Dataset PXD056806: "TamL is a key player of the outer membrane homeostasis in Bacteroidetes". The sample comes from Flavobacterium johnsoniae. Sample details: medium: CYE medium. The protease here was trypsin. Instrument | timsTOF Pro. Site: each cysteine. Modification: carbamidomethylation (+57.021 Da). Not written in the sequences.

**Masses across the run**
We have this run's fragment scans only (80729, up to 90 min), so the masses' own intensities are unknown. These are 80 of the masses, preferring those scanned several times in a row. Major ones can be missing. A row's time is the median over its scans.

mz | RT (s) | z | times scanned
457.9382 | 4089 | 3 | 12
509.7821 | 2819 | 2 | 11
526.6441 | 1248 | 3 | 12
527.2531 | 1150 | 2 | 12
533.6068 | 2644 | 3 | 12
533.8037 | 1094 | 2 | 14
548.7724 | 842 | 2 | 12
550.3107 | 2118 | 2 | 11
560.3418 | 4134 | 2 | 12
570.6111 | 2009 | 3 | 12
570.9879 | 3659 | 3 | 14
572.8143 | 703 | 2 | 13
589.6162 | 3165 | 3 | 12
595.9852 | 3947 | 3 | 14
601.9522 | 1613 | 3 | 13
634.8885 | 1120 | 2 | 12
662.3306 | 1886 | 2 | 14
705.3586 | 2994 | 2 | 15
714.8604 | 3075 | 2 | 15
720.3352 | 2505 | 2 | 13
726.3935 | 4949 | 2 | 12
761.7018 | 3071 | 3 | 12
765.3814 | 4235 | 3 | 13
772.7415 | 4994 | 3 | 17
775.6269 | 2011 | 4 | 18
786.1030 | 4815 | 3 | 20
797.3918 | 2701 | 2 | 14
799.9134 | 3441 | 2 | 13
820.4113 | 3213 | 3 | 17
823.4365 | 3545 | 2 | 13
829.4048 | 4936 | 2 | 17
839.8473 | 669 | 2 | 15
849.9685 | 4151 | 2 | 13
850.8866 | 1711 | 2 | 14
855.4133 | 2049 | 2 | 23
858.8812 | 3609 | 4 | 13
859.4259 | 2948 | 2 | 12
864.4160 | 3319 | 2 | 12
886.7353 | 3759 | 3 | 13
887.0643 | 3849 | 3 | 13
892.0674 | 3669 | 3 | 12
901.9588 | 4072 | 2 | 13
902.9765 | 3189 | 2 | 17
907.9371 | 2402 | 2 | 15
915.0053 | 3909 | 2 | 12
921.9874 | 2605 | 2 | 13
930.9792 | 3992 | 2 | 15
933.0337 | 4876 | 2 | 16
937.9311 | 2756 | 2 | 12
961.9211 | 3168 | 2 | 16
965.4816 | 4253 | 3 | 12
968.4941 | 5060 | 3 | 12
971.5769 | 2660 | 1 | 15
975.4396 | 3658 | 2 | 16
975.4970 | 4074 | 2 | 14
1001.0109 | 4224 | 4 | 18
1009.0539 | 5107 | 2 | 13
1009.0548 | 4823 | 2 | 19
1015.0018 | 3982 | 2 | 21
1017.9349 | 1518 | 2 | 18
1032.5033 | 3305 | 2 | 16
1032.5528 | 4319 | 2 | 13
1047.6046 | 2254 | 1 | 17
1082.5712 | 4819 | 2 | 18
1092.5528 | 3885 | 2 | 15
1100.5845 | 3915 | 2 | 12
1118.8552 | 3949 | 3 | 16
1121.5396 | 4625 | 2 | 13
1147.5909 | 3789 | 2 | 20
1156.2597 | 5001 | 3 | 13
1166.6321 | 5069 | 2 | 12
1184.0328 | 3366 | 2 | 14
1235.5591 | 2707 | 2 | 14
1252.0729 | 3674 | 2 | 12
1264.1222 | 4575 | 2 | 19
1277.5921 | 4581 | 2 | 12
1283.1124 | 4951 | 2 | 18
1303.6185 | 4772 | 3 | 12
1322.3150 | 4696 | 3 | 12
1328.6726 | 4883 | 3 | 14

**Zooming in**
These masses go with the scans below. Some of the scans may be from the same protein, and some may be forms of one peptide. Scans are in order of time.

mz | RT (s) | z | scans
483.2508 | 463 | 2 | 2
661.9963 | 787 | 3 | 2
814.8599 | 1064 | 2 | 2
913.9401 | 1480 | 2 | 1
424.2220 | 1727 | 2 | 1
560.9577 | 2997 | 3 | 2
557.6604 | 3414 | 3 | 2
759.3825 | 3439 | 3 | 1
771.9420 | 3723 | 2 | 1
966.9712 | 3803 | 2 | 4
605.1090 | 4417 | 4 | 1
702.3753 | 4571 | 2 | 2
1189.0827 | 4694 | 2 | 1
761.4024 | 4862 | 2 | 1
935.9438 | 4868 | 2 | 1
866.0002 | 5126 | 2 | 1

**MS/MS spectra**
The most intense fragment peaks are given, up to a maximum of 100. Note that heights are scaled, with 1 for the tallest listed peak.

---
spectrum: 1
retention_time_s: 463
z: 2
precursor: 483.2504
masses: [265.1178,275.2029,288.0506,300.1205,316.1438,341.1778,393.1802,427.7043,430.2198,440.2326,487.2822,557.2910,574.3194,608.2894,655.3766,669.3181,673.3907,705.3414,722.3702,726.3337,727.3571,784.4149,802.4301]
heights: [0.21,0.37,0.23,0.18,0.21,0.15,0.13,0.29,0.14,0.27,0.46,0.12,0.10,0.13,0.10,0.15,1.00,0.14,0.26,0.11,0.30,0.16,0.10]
Call: YEVSPDKK (99%)
Assigned peaks:
265.1178	a2
275.2029	y2
300.1205	SPD internal
487.2822	y4
557.2910	y5-NH3
574.3194	y5
655.3766	y6-H2O
673.3907	y6
784.4149	y7-H2O
802.4301	y7

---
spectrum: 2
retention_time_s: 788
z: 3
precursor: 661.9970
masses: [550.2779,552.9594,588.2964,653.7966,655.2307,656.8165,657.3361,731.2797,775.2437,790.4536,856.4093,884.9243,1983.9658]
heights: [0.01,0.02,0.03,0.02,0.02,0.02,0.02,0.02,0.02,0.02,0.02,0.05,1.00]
Call: SKGAQEAHEAIRPTDMSR (60%)
Assigned peaks:
588.2964	y10^2
656.8165	y11^2
856.4093	y15^2
884.9243	y16^2
1983.9658	prec

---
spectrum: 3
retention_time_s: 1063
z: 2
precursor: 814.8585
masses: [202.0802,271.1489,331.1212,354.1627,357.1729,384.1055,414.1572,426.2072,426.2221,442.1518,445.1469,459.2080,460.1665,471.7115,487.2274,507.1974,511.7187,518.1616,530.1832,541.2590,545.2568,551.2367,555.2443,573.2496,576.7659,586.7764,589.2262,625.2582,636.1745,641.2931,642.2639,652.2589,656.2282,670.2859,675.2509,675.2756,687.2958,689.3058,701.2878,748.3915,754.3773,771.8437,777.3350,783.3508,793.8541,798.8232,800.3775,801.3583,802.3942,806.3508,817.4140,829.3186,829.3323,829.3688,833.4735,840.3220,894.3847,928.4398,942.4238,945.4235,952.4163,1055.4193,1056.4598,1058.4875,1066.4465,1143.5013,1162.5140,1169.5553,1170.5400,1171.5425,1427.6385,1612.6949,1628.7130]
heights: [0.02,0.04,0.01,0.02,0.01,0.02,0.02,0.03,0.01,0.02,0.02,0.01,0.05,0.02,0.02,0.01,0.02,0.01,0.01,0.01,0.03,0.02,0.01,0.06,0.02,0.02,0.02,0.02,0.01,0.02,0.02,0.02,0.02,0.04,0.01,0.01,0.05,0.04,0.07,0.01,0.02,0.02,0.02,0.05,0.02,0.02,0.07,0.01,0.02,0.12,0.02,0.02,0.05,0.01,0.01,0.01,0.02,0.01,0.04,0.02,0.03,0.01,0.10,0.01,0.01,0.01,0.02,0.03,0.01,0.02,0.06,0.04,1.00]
Call: SNEEINIQCDNRH (99%)
Assigned peaks:
202.0802	b2
331.1212	b3
426.2221	y3
442.1518	b4-H2O
460.1665	b4
471.7115	y7^2
545.2568	a5
555.2443	b5-H2O
573.2496	b5
576.7659	y9-NH3^2
641.2931	y10-NH3^2
687.2958	b6
701.2878	y5
783.3508	b7-NH3
800.3775	b7
806.3508	prec-NH3^2
829.3323	y6
928.4398	b8
942.4238	y7
1056.4598	y8
1169.5553	y9
1427.6385	y11
1628.7130	prec

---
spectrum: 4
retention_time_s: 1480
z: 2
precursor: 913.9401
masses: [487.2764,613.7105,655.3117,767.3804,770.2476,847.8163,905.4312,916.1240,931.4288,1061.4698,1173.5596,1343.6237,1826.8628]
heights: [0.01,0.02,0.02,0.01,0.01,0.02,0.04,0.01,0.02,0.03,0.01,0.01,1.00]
Call: KLNETSEEEIYEQSK (60%)
Assigned peaks:
767.3804	y6
905.4312	prec-NH3^2
931.4288	b8
1173.5596	b10
1826.8628	prec

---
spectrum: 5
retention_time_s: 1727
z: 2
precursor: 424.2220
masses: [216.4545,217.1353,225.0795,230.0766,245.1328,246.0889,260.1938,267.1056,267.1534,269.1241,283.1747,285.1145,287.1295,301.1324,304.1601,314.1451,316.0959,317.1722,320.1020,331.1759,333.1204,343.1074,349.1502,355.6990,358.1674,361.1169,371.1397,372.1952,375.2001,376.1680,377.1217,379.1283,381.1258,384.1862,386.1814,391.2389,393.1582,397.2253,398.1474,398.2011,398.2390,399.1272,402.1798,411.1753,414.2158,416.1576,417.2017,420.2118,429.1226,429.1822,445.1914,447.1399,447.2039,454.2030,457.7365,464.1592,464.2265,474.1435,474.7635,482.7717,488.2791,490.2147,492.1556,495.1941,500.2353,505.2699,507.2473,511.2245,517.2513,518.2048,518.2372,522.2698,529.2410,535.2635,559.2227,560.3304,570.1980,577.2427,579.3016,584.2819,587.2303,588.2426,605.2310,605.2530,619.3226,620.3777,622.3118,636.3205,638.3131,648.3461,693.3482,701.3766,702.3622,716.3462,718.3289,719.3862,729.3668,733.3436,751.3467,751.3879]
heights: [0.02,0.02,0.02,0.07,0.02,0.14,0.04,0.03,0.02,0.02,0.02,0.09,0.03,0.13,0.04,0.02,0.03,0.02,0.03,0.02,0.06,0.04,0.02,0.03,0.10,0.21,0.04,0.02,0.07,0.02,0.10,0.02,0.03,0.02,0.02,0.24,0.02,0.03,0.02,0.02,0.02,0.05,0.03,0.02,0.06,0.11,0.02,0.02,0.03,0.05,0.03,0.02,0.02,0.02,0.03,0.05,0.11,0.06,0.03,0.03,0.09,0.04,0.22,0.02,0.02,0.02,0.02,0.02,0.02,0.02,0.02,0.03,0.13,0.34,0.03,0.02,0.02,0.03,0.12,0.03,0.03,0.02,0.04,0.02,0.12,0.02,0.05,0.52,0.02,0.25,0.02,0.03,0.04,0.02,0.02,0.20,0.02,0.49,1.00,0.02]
Call: none found

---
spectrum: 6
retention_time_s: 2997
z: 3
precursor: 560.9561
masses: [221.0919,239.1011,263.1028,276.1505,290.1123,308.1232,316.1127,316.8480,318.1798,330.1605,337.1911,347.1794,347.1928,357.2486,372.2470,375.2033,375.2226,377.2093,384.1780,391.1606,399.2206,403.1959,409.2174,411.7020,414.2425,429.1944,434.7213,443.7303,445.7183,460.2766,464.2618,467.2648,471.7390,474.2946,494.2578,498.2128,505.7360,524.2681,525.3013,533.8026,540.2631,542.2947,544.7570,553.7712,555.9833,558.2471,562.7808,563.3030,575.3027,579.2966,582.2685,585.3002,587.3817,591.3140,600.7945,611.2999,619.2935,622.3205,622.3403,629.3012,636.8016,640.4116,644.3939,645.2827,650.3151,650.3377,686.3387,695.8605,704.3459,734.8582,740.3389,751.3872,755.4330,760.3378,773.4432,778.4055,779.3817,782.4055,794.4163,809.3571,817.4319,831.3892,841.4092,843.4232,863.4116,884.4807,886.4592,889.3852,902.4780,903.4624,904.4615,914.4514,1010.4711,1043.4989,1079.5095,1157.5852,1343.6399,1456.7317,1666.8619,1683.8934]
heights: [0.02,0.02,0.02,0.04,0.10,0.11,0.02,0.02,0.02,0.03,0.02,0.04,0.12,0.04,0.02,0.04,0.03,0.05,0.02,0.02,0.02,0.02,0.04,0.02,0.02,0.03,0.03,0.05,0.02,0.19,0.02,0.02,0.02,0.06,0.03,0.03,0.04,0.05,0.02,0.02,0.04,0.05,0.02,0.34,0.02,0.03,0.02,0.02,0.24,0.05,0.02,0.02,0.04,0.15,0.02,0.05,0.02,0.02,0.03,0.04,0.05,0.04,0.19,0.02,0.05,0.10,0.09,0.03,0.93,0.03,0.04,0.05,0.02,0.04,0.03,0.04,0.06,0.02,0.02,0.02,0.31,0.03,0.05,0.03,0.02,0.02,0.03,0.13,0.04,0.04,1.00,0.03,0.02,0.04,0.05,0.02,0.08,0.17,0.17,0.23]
Call: VLHNWEEEGIVVEK (90%)
Assigned peaks:
276.1505	y2
375.2226	y3
445.7183	b7-H2O^2
464.2618	b4
474.2946	y4
587.3817	y5
600.7945	y10-NH3^2
622.3403	a5
644.3939	y6
650.3377	b5
734.8582	y12^2
751.3872	a6
755.4330	y7-H2O
773.4432	y7
779.3817	b6
782.4055	y13-H2O^2
884.4807	y8-H2O
902.4780	y8

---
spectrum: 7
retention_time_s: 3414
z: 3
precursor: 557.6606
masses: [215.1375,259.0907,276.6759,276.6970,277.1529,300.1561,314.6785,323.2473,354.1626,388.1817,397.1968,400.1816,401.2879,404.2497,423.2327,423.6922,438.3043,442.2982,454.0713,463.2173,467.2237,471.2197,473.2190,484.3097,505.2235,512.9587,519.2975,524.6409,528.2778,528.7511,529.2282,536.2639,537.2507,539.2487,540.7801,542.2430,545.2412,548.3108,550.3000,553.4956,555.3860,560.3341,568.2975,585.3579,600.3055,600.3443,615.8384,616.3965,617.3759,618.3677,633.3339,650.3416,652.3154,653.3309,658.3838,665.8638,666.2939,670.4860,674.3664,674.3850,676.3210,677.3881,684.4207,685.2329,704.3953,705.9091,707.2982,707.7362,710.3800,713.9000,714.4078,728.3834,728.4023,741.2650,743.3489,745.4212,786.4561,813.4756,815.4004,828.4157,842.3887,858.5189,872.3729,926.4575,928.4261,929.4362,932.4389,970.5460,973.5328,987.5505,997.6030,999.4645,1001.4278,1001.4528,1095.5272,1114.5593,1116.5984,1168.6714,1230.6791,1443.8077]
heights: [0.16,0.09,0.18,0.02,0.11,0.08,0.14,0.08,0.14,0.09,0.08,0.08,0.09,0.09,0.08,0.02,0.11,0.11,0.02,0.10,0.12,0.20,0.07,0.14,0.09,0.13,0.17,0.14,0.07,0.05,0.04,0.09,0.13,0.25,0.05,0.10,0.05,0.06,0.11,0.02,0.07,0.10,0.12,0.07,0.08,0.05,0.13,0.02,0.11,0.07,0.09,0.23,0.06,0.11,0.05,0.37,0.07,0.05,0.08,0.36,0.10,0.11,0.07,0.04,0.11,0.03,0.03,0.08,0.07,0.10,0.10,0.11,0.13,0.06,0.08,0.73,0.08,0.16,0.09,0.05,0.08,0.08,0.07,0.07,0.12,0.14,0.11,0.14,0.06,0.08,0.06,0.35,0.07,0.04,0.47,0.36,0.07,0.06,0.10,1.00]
Call: VKLTLEEIANGVEKK (99%)
Assigned peaks:
323.2473	b3-H2O
400.1816	NGVE internal
404.2497	y3
442.2982	b4
524.6409	y14^3
555.3860	b5
560.3341	y5
665.8638	y12^2
674.3850	y6
684.4207	b6
713.9000	y13-NH3^2
714.4078	y13-NH3^2 M+1
728.4023	y7-NH3
745.4212	y7
786.4561	y14^2
813.4756	b7
858.5189	y8
987.5505	y9
997.6030	b9
1116.5984	y10
1168.6714	b11
1443.8077	y13
Apparently also in the isolation window: LADYIAMGMK/2 at m/z 556.78, with b3 300.1561, b4 463.2173, y5 537.2507, y6 650.3416, y8 928.4261, y9 999.4645

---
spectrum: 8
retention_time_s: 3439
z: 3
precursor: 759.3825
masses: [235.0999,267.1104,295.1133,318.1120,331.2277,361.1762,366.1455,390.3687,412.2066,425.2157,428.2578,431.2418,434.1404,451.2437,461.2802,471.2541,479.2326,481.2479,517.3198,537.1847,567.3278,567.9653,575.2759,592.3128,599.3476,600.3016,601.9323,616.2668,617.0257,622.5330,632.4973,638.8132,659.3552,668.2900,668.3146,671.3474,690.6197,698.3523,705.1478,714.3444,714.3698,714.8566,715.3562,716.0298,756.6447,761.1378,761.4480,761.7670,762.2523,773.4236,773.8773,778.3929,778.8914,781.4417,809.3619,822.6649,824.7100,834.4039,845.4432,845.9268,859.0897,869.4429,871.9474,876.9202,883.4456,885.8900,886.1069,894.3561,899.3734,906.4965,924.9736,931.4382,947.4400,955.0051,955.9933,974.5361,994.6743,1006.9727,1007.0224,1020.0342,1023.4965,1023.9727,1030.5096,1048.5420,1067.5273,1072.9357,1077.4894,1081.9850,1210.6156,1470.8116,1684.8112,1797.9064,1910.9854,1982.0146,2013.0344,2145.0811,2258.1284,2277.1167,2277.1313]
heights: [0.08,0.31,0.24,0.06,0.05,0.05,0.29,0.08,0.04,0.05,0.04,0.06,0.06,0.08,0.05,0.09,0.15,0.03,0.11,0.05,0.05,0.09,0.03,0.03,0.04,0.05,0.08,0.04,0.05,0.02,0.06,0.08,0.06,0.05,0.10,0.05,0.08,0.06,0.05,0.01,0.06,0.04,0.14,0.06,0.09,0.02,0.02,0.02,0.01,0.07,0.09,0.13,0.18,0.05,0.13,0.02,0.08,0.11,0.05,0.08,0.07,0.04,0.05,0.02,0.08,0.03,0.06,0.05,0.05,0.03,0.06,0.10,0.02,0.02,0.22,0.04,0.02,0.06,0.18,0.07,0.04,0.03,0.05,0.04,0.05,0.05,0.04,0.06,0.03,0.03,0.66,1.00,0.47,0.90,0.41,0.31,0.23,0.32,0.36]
Call: MYALLEQSNERPPSAEEIAK (90%)
Assigned peaks:
295.1133	b2
331.2277	y3
366.1455	b3
471.2541	y9^2
479.2326	b4
592.3128	b5
668.3146	b11^2
714.3698	y13^2
778.3929	y14^2
778.8914	y14^2 M+1
834.4039	y15-NH3^2
955.9933	y17^2
1684.8112	y15
1797.9064	y16
1910.9854	y17
1982.0146	y18
2145.0811	y19

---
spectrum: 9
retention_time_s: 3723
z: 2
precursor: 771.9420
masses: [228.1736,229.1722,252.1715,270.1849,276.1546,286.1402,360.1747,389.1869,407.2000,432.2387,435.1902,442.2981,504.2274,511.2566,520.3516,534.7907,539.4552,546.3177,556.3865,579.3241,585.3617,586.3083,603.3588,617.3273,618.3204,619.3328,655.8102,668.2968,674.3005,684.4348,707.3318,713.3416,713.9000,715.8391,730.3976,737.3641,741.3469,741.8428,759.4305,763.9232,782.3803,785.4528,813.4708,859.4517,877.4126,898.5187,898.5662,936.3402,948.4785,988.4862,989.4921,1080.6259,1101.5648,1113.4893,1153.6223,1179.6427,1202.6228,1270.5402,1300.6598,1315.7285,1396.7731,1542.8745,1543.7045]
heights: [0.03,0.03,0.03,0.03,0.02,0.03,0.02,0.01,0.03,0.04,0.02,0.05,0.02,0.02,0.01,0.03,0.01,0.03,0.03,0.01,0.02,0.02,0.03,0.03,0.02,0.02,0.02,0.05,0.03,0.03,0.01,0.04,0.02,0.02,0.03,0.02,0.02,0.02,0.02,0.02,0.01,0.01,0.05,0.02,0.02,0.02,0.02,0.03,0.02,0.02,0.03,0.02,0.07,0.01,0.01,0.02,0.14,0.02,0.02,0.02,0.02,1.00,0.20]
Compared with scan 7, the neutral mass is about 128.09 Da lighter. Shared peaks include scan 7's b4, b6 and b7. Shifted by that mass: scan 7's y3 to 276.1546 (y2 here), y5 to 432.2387 (y4 here), y7 to 617.3273 (y6 here), y9 to 859.4517 (y8 here), y10 to 988.4862 (y9 here).
Call: VKLTLEEIANGVEK (99%)
Assigned peaks:
228.1736	b2
276.1546	y2
286.1402	GVE internal
432.2387	y4
442.2981	b4
617.3273	y6
684.4348	b6
713.9000	y13-NH3^2
730.3976	y7
813.4708	b7
859.4517	y8
988.4862	y9
1101.5648	y10
1202.6228	y11
1315.7285	y12
1396.7731	b13
1542.8745	prec

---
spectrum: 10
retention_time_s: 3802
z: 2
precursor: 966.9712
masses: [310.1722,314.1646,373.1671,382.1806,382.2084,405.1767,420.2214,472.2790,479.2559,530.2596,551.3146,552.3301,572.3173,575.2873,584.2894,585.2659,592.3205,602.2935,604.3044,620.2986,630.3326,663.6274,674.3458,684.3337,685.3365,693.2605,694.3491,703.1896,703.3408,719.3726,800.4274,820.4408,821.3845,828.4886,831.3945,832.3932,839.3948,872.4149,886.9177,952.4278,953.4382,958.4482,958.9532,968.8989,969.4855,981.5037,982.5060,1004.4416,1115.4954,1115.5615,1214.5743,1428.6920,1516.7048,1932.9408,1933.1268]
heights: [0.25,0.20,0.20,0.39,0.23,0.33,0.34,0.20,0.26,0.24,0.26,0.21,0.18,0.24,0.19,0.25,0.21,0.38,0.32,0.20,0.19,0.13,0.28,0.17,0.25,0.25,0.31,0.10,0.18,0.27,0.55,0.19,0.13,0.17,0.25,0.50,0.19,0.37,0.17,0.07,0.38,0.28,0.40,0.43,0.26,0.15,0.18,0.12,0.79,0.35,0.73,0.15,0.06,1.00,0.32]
Call: TAVFSNVVYNGDDQIYK (90%)
Assigned peaks:
310.1722	y2
551.3146	y4
602.2935	b6-H2O
620.2986	b6
719.3726	b7
800.4274	b8-H2O
831.3945	y14^2
872.4149	y15-NH3^2
952.4278	y8
958.4482	prec-NH3^2
958.9532	prec-NH3^2 M+1
981.5037	b9
982.5060	b9 M+1
1115.4954	y9
1214.5743	y10

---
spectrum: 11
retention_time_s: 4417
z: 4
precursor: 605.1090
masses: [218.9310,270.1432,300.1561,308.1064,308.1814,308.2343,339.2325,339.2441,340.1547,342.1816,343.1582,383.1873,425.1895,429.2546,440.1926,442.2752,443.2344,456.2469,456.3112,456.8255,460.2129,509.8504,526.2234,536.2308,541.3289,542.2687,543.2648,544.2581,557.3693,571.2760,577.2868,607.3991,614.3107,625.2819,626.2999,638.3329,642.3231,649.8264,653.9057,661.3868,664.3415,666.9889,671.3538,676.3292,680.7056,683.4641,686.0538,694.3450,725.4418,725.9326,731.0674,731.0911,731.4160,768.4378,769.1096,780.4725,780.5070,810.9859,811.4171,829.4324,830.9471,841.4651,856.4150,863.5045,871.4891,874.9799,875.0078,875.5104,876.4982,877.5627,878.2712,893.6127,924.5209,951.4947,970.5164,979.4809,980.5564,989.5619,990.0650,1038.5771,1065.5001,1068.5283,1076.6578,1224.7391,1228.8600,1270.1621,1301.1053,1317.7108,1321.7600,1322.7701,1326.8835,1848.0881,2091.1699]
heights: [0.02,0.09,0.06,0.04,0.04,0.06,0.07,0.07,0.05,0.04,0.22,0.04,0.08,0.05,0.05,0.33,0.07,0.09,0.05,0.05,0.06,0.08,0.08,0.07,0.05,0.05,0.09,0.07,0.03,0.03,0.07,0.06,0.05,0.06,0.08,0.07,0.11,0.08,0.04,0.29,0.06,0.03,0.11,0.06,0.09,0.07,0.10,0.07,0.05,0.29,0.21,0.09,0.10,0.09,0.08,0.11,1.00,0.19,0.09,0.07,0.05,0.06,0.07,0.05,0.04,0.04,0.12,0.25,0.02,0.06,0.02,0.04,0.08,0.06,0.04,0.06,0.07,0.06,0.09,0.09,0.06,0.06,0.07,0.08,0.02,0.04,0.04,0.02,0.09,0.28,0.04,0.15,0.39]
Call: not identified
Seems to contain ions of: LIVNEVEAVKPMAELPKLPVAR/4 at m/z 604.85, with y4 442.2752, y7 780.5070, y12 1321.7600, y17 1848.0881, y19 2091.1699

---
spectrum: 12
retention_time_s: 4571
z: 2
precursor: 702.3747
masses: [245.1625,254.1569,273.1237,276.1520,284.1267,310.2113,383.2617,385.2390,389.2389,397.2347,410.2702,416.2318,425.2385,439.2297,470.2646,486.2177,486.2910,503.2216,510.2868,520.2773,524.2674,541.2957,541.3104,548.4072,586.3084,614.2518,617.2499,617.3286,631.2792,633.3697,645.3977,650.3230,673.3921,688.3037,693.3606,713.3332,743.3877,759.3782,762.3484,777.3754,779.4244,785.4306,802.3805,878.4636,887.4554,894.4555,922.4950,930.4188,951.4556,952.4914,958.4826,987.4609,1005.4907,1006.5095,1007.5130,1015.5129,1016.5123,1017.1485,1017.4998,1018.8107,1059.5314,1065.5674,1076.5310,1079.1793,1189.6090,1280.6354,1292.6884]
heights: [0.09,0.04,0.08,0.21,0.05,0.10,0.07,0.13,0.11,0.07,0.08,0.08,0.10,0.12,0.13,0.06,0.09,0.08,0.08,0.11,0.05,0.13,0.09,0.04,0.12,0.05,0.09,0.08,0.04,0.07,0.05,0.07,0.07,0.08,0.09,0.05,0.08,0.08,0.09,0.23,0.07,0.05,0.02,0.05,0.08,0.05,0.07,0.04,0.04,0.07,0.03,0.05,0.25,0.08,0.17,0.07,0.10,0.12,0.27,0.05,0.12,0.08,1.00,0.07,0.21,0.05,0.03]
Call: LTLAEVQEMIEK (99%)
Assigned peaks:
276.1520	y2
310.2113	b3-H2O
389.2389	y3
486.2177	EVQE internal
510.2868	b5-H2O
520.2773	y4
586.3084	y10-H2O^2
693.3606	prec-H2O^2
759.3782	y6-H2O
777.3754	y6
1005.4907	y8
1015.5129	b9
1076.5310	y9
1189.6090	y10

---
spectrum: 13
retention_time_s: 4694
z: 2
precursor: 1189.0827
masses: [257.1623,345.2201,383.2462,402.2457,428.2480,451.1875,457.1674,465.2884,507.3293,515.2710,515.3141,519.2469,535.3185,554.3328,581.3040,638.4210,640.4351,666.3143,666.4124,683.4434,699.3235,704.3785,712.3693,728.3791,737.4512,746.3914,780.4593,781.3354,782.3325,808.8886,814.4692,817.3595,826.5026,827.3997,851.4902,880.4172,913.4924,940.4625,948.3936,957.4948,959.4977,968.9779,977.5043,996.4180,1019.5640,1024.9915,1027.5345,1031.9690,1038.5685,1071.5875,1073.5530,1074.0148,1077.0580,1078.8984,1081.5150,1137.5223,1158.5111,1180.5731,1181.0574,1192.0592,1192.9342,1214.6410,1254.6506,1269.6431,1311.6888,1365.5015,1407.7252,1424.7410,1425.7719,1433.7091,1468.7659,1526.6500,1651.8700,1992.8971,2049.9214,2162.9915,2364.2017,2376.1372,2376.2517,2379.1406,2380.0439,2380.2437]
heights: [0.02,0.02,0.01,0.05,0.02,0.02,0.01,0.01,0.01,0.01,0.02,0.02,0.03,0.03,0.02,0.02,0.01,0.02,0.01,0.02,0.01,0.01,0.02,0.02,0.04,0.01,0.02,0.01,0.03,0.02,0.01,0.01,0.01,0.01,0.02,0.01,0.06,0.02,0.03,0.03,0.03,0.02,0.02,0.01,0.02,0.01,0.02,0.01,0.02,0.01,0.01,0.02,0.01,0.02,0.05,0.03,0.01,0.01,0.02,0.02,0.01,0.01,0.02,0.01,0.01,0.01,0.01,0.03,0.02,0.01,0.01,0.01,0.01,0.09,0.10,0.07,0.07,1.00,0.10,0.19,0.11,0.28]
Call: no confident match

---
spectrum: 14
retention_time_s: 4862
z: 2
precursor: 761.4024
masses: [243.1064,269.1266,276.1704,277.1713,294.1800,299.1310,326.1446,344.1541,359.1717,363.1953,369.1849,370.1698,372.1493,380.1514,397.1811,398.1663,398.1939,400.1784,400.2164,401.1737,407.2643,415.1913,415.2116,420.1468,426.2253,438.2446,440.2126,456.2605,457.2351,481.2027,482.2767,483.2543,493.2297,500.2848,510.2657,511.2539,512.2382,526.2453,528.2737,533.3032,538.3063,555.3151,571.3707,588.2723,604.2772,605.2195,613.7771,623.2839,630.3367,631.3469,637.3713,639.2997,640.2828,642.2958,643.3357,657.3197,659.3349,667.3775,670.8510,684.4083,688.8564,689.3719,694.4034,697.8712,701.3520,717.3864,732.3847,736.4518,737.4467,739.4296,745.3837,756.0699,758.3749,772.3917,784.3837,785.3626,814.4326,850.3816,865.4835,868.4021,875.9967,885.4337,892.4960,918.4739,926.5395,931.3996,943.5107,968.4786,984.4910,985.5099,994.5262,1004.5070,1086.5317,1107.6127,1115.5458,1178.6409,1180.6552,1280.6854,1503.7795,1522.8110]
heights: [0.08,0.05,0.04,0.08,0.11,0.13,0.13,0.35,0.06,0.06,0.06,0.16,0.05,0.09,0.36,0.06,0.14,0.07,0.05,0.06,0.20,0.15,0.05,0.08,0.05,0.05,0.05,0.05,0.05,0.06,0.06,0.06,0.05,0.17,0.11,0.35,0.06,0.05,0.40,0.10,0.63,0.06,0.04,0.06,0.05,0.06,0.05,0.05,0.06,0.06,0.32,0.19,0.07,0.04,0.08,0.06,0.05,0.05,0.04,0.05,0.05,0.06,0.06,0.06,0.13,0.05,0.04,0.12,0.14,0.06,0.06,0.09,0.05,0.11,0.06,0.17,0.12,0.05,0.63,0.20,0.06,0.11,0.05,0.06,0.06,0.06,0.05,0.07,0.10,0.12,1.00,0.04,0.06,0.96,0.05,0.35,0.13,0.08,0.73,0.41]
Call: AGNTALEEVVMIFK (99%)
Assigned peaks:
243.1064	b3
276.1704	y2-H2O
294.1800	y2
326.1446	b4-H2O
344.1541	b4
397.1811	b5-H2O
398.1663	b5-NH3
400.2164	NTAL internal
407.2643	y3
415.1913	b5
500.2848	a6
510.2657	b6-H2O
511.2539	b6-NH3
528.2737	b6
538.3063	y4
631.3469	y11-H2O^2
637.3713	y5
639.2997	b7-H2O
640.2828	b7-NH3
657.3197	b7
688.8564	y12-NH3^2
736.4518	y6
865.4835	y7
868.4021	b9-NH3
885.4337	b9
984.4910	b10
994.5262	y8
1107.6127	y9
1115.5458	b11
1178.6409	y10

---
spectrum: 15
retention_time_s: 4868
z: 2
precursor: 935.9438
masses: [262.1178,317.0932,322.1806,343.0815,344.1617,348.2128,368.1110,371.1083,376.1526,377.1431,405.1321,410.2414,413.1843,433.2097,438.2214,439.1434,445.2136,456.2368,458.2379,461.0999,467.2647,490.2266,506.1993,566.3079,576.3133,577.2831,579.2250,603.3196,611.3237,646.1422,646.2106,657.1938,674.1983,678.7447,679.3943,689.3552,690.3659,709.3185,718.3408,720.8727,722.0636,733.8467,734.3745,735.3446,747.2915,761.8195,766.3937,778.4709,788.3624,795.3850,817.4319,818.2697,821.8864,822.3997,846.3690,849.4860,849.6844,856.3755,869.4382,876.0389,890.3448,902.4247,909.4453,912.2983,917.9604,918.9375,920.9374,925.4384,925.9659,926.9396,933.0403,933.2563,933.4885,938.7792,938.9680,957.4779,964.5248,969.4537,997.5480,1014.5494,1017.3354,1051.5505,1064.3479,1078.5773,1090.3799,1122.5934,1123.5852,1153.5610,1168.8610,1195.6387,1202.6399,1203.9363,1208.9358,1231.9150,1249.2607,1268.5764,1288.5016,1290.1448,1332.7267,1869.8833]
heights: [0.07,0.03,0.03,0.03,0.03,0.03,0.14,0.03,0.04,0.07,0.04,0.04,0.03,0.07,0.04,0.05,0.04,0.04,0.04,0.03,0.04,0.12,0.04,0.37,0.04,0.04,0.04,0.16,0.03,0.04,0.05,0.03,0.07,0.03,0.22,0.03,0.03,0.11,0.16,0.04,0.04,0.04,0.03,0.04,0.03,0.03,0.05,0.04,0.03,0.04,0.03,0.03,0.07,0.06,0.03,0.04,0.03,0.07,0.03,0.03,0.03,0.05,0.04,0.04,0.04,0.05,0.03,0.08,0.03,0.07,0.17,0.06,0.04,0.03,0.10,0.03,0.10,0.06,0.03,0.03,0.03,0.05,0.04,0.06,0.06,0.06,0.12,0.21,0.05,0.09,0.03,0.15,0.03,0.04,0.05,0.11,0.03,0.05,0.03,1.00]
Call: LDFGGIDPSIFFDENGK (99%)
Assigned peaks:
433.2097	b4
490.2266	b5
577.2831	y10^2
603.3196	b6
709.3185	y6
718.3408	b7
821.8864	y15^2
856.3755	y7
902.4247	b9
926.9396	prec-H2O^2
969.4537	y8
1153.5610	y10
1268.5764	y11

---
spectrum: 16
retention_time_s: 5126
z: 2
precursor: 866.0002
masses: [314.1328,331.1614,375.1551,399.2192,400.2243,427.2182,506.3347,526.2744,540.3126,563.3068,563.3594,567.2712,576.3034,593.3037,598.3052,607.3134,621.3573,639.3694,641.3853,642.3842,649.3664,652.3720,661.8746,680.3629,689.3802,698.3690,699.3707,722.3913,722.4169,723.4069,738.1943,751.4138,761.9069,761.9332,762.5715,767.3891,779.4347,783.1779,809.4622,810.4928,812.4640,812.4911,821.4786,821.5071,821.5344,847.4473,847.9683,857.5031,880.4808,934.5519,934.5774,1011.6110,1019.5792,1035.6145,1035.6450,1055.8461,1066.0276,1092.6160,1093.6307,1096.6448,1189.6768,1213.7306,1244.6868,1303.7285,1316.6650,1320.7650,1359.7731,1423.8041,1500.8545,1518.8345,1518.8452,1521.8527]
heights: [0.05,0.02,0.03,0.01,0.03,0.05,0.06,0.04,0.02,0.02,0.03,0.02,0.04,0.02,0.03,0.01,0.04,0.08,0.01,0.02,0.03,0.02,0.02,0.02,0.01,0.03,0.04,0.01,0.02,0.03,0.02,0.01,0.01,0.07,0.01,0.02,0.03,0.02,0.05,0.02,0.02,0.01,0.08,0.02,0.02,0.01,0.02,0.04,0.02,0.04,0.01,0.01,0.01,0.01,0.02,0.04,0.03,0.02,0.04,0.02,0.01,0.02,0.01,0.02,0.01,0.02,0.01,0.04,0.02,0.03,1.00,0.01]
Call: LVPTDIGTIVTDFLVK (99%)
Assigned peaks:
314.1328	PTD internal
427.2182	PTDI internal
506.3347	y4
621.3573	y5
639.3694	b6
652.3720	y12-NH3^2
722.4169	y6
751.4138	y14-NH3^2
779.4347	b8-H2O
809.4622	y15^2
821.4786	y7
857.5031	prec-NH3^2
934.5519	y8
1035.6145	y9
1092.6160	y10
1303.7285	y12-NH3
1320.7650	y12
1500.8545	y14-H2O
1518.8452	y14

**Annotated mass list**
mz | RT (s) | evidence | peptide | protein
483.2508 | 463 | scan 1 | YEVSPDKK | topA
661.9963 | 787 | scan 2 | SKGAQEAHEAIRPTDMSR (uncertain) | topA, if the peptide is right
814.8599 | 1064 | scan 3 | SNEEINIQCDNRH | Uncharacterized protein (A0A1M5TGQ6)
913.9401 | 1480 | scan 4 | KLNETSEEEIYEQSK (uncertain) | hutI, if the peptide is right
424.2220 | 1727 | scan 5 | unlabelled | -
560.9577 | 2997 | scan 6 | VLHNWEEEGIVVEK | topA
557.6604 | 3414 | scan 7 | VKLTLEEIANGVEKK | dnaJ
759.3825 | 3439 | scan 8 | MYALLEQSNERPPSAEEIAK | rpoD
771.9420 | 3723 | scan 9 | VKLTLEEIANGVEK | dnaJ
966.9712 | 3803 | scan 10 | TAVFSNVVYNGDDQIYK | Candidate beta-xylosidase/alpha-L-arabinofuranosidase Glycoside hydrolase family 43 (A5FD23)
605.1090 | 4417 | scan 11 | unlabelled | -
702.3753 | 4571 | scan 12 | LTLAEVQEMIEK | topA
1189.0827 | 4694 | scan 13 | unlabelled | -
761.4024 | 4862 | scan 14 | AGNTALEEVVMIFK | 2-isopropylmalate synthase (A0A1M5ST16)
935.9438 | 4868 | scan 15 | LDFGGIDPSIFFDENGK | Candidate beta-xylosidase/alpha-L-arabinofuranosidase Glycoside hydrolase family 43 (A5FD23)
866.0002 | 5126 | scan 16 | LVPTDIGTIVTDFLVK | topA

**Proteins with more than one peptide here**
- Scans 1, 6, 12 and 16: 4 peptides of DNA topoisomerase 1 (topA, A5FIU3). These scans cover residues 54-61, 514-529, 760-773 and 799-810 of its 839 residues. Scan 2 may belong here too.
- Scans 7 and 9: 2 peptides of Chaperone protein DnaJ (dnaJ, A5F9S3). These scans cover residues 124-138 of its 368 residues.
- Scans 10 and 15: 2 peptides of Candidate beta-xylosidase/alpha-L-arabinofuranosidase Glycoside hydrolase family 43 (Fjoh_3880, A5FD23). These scans cover residues 31-47 and 170-186 of its 571 residues.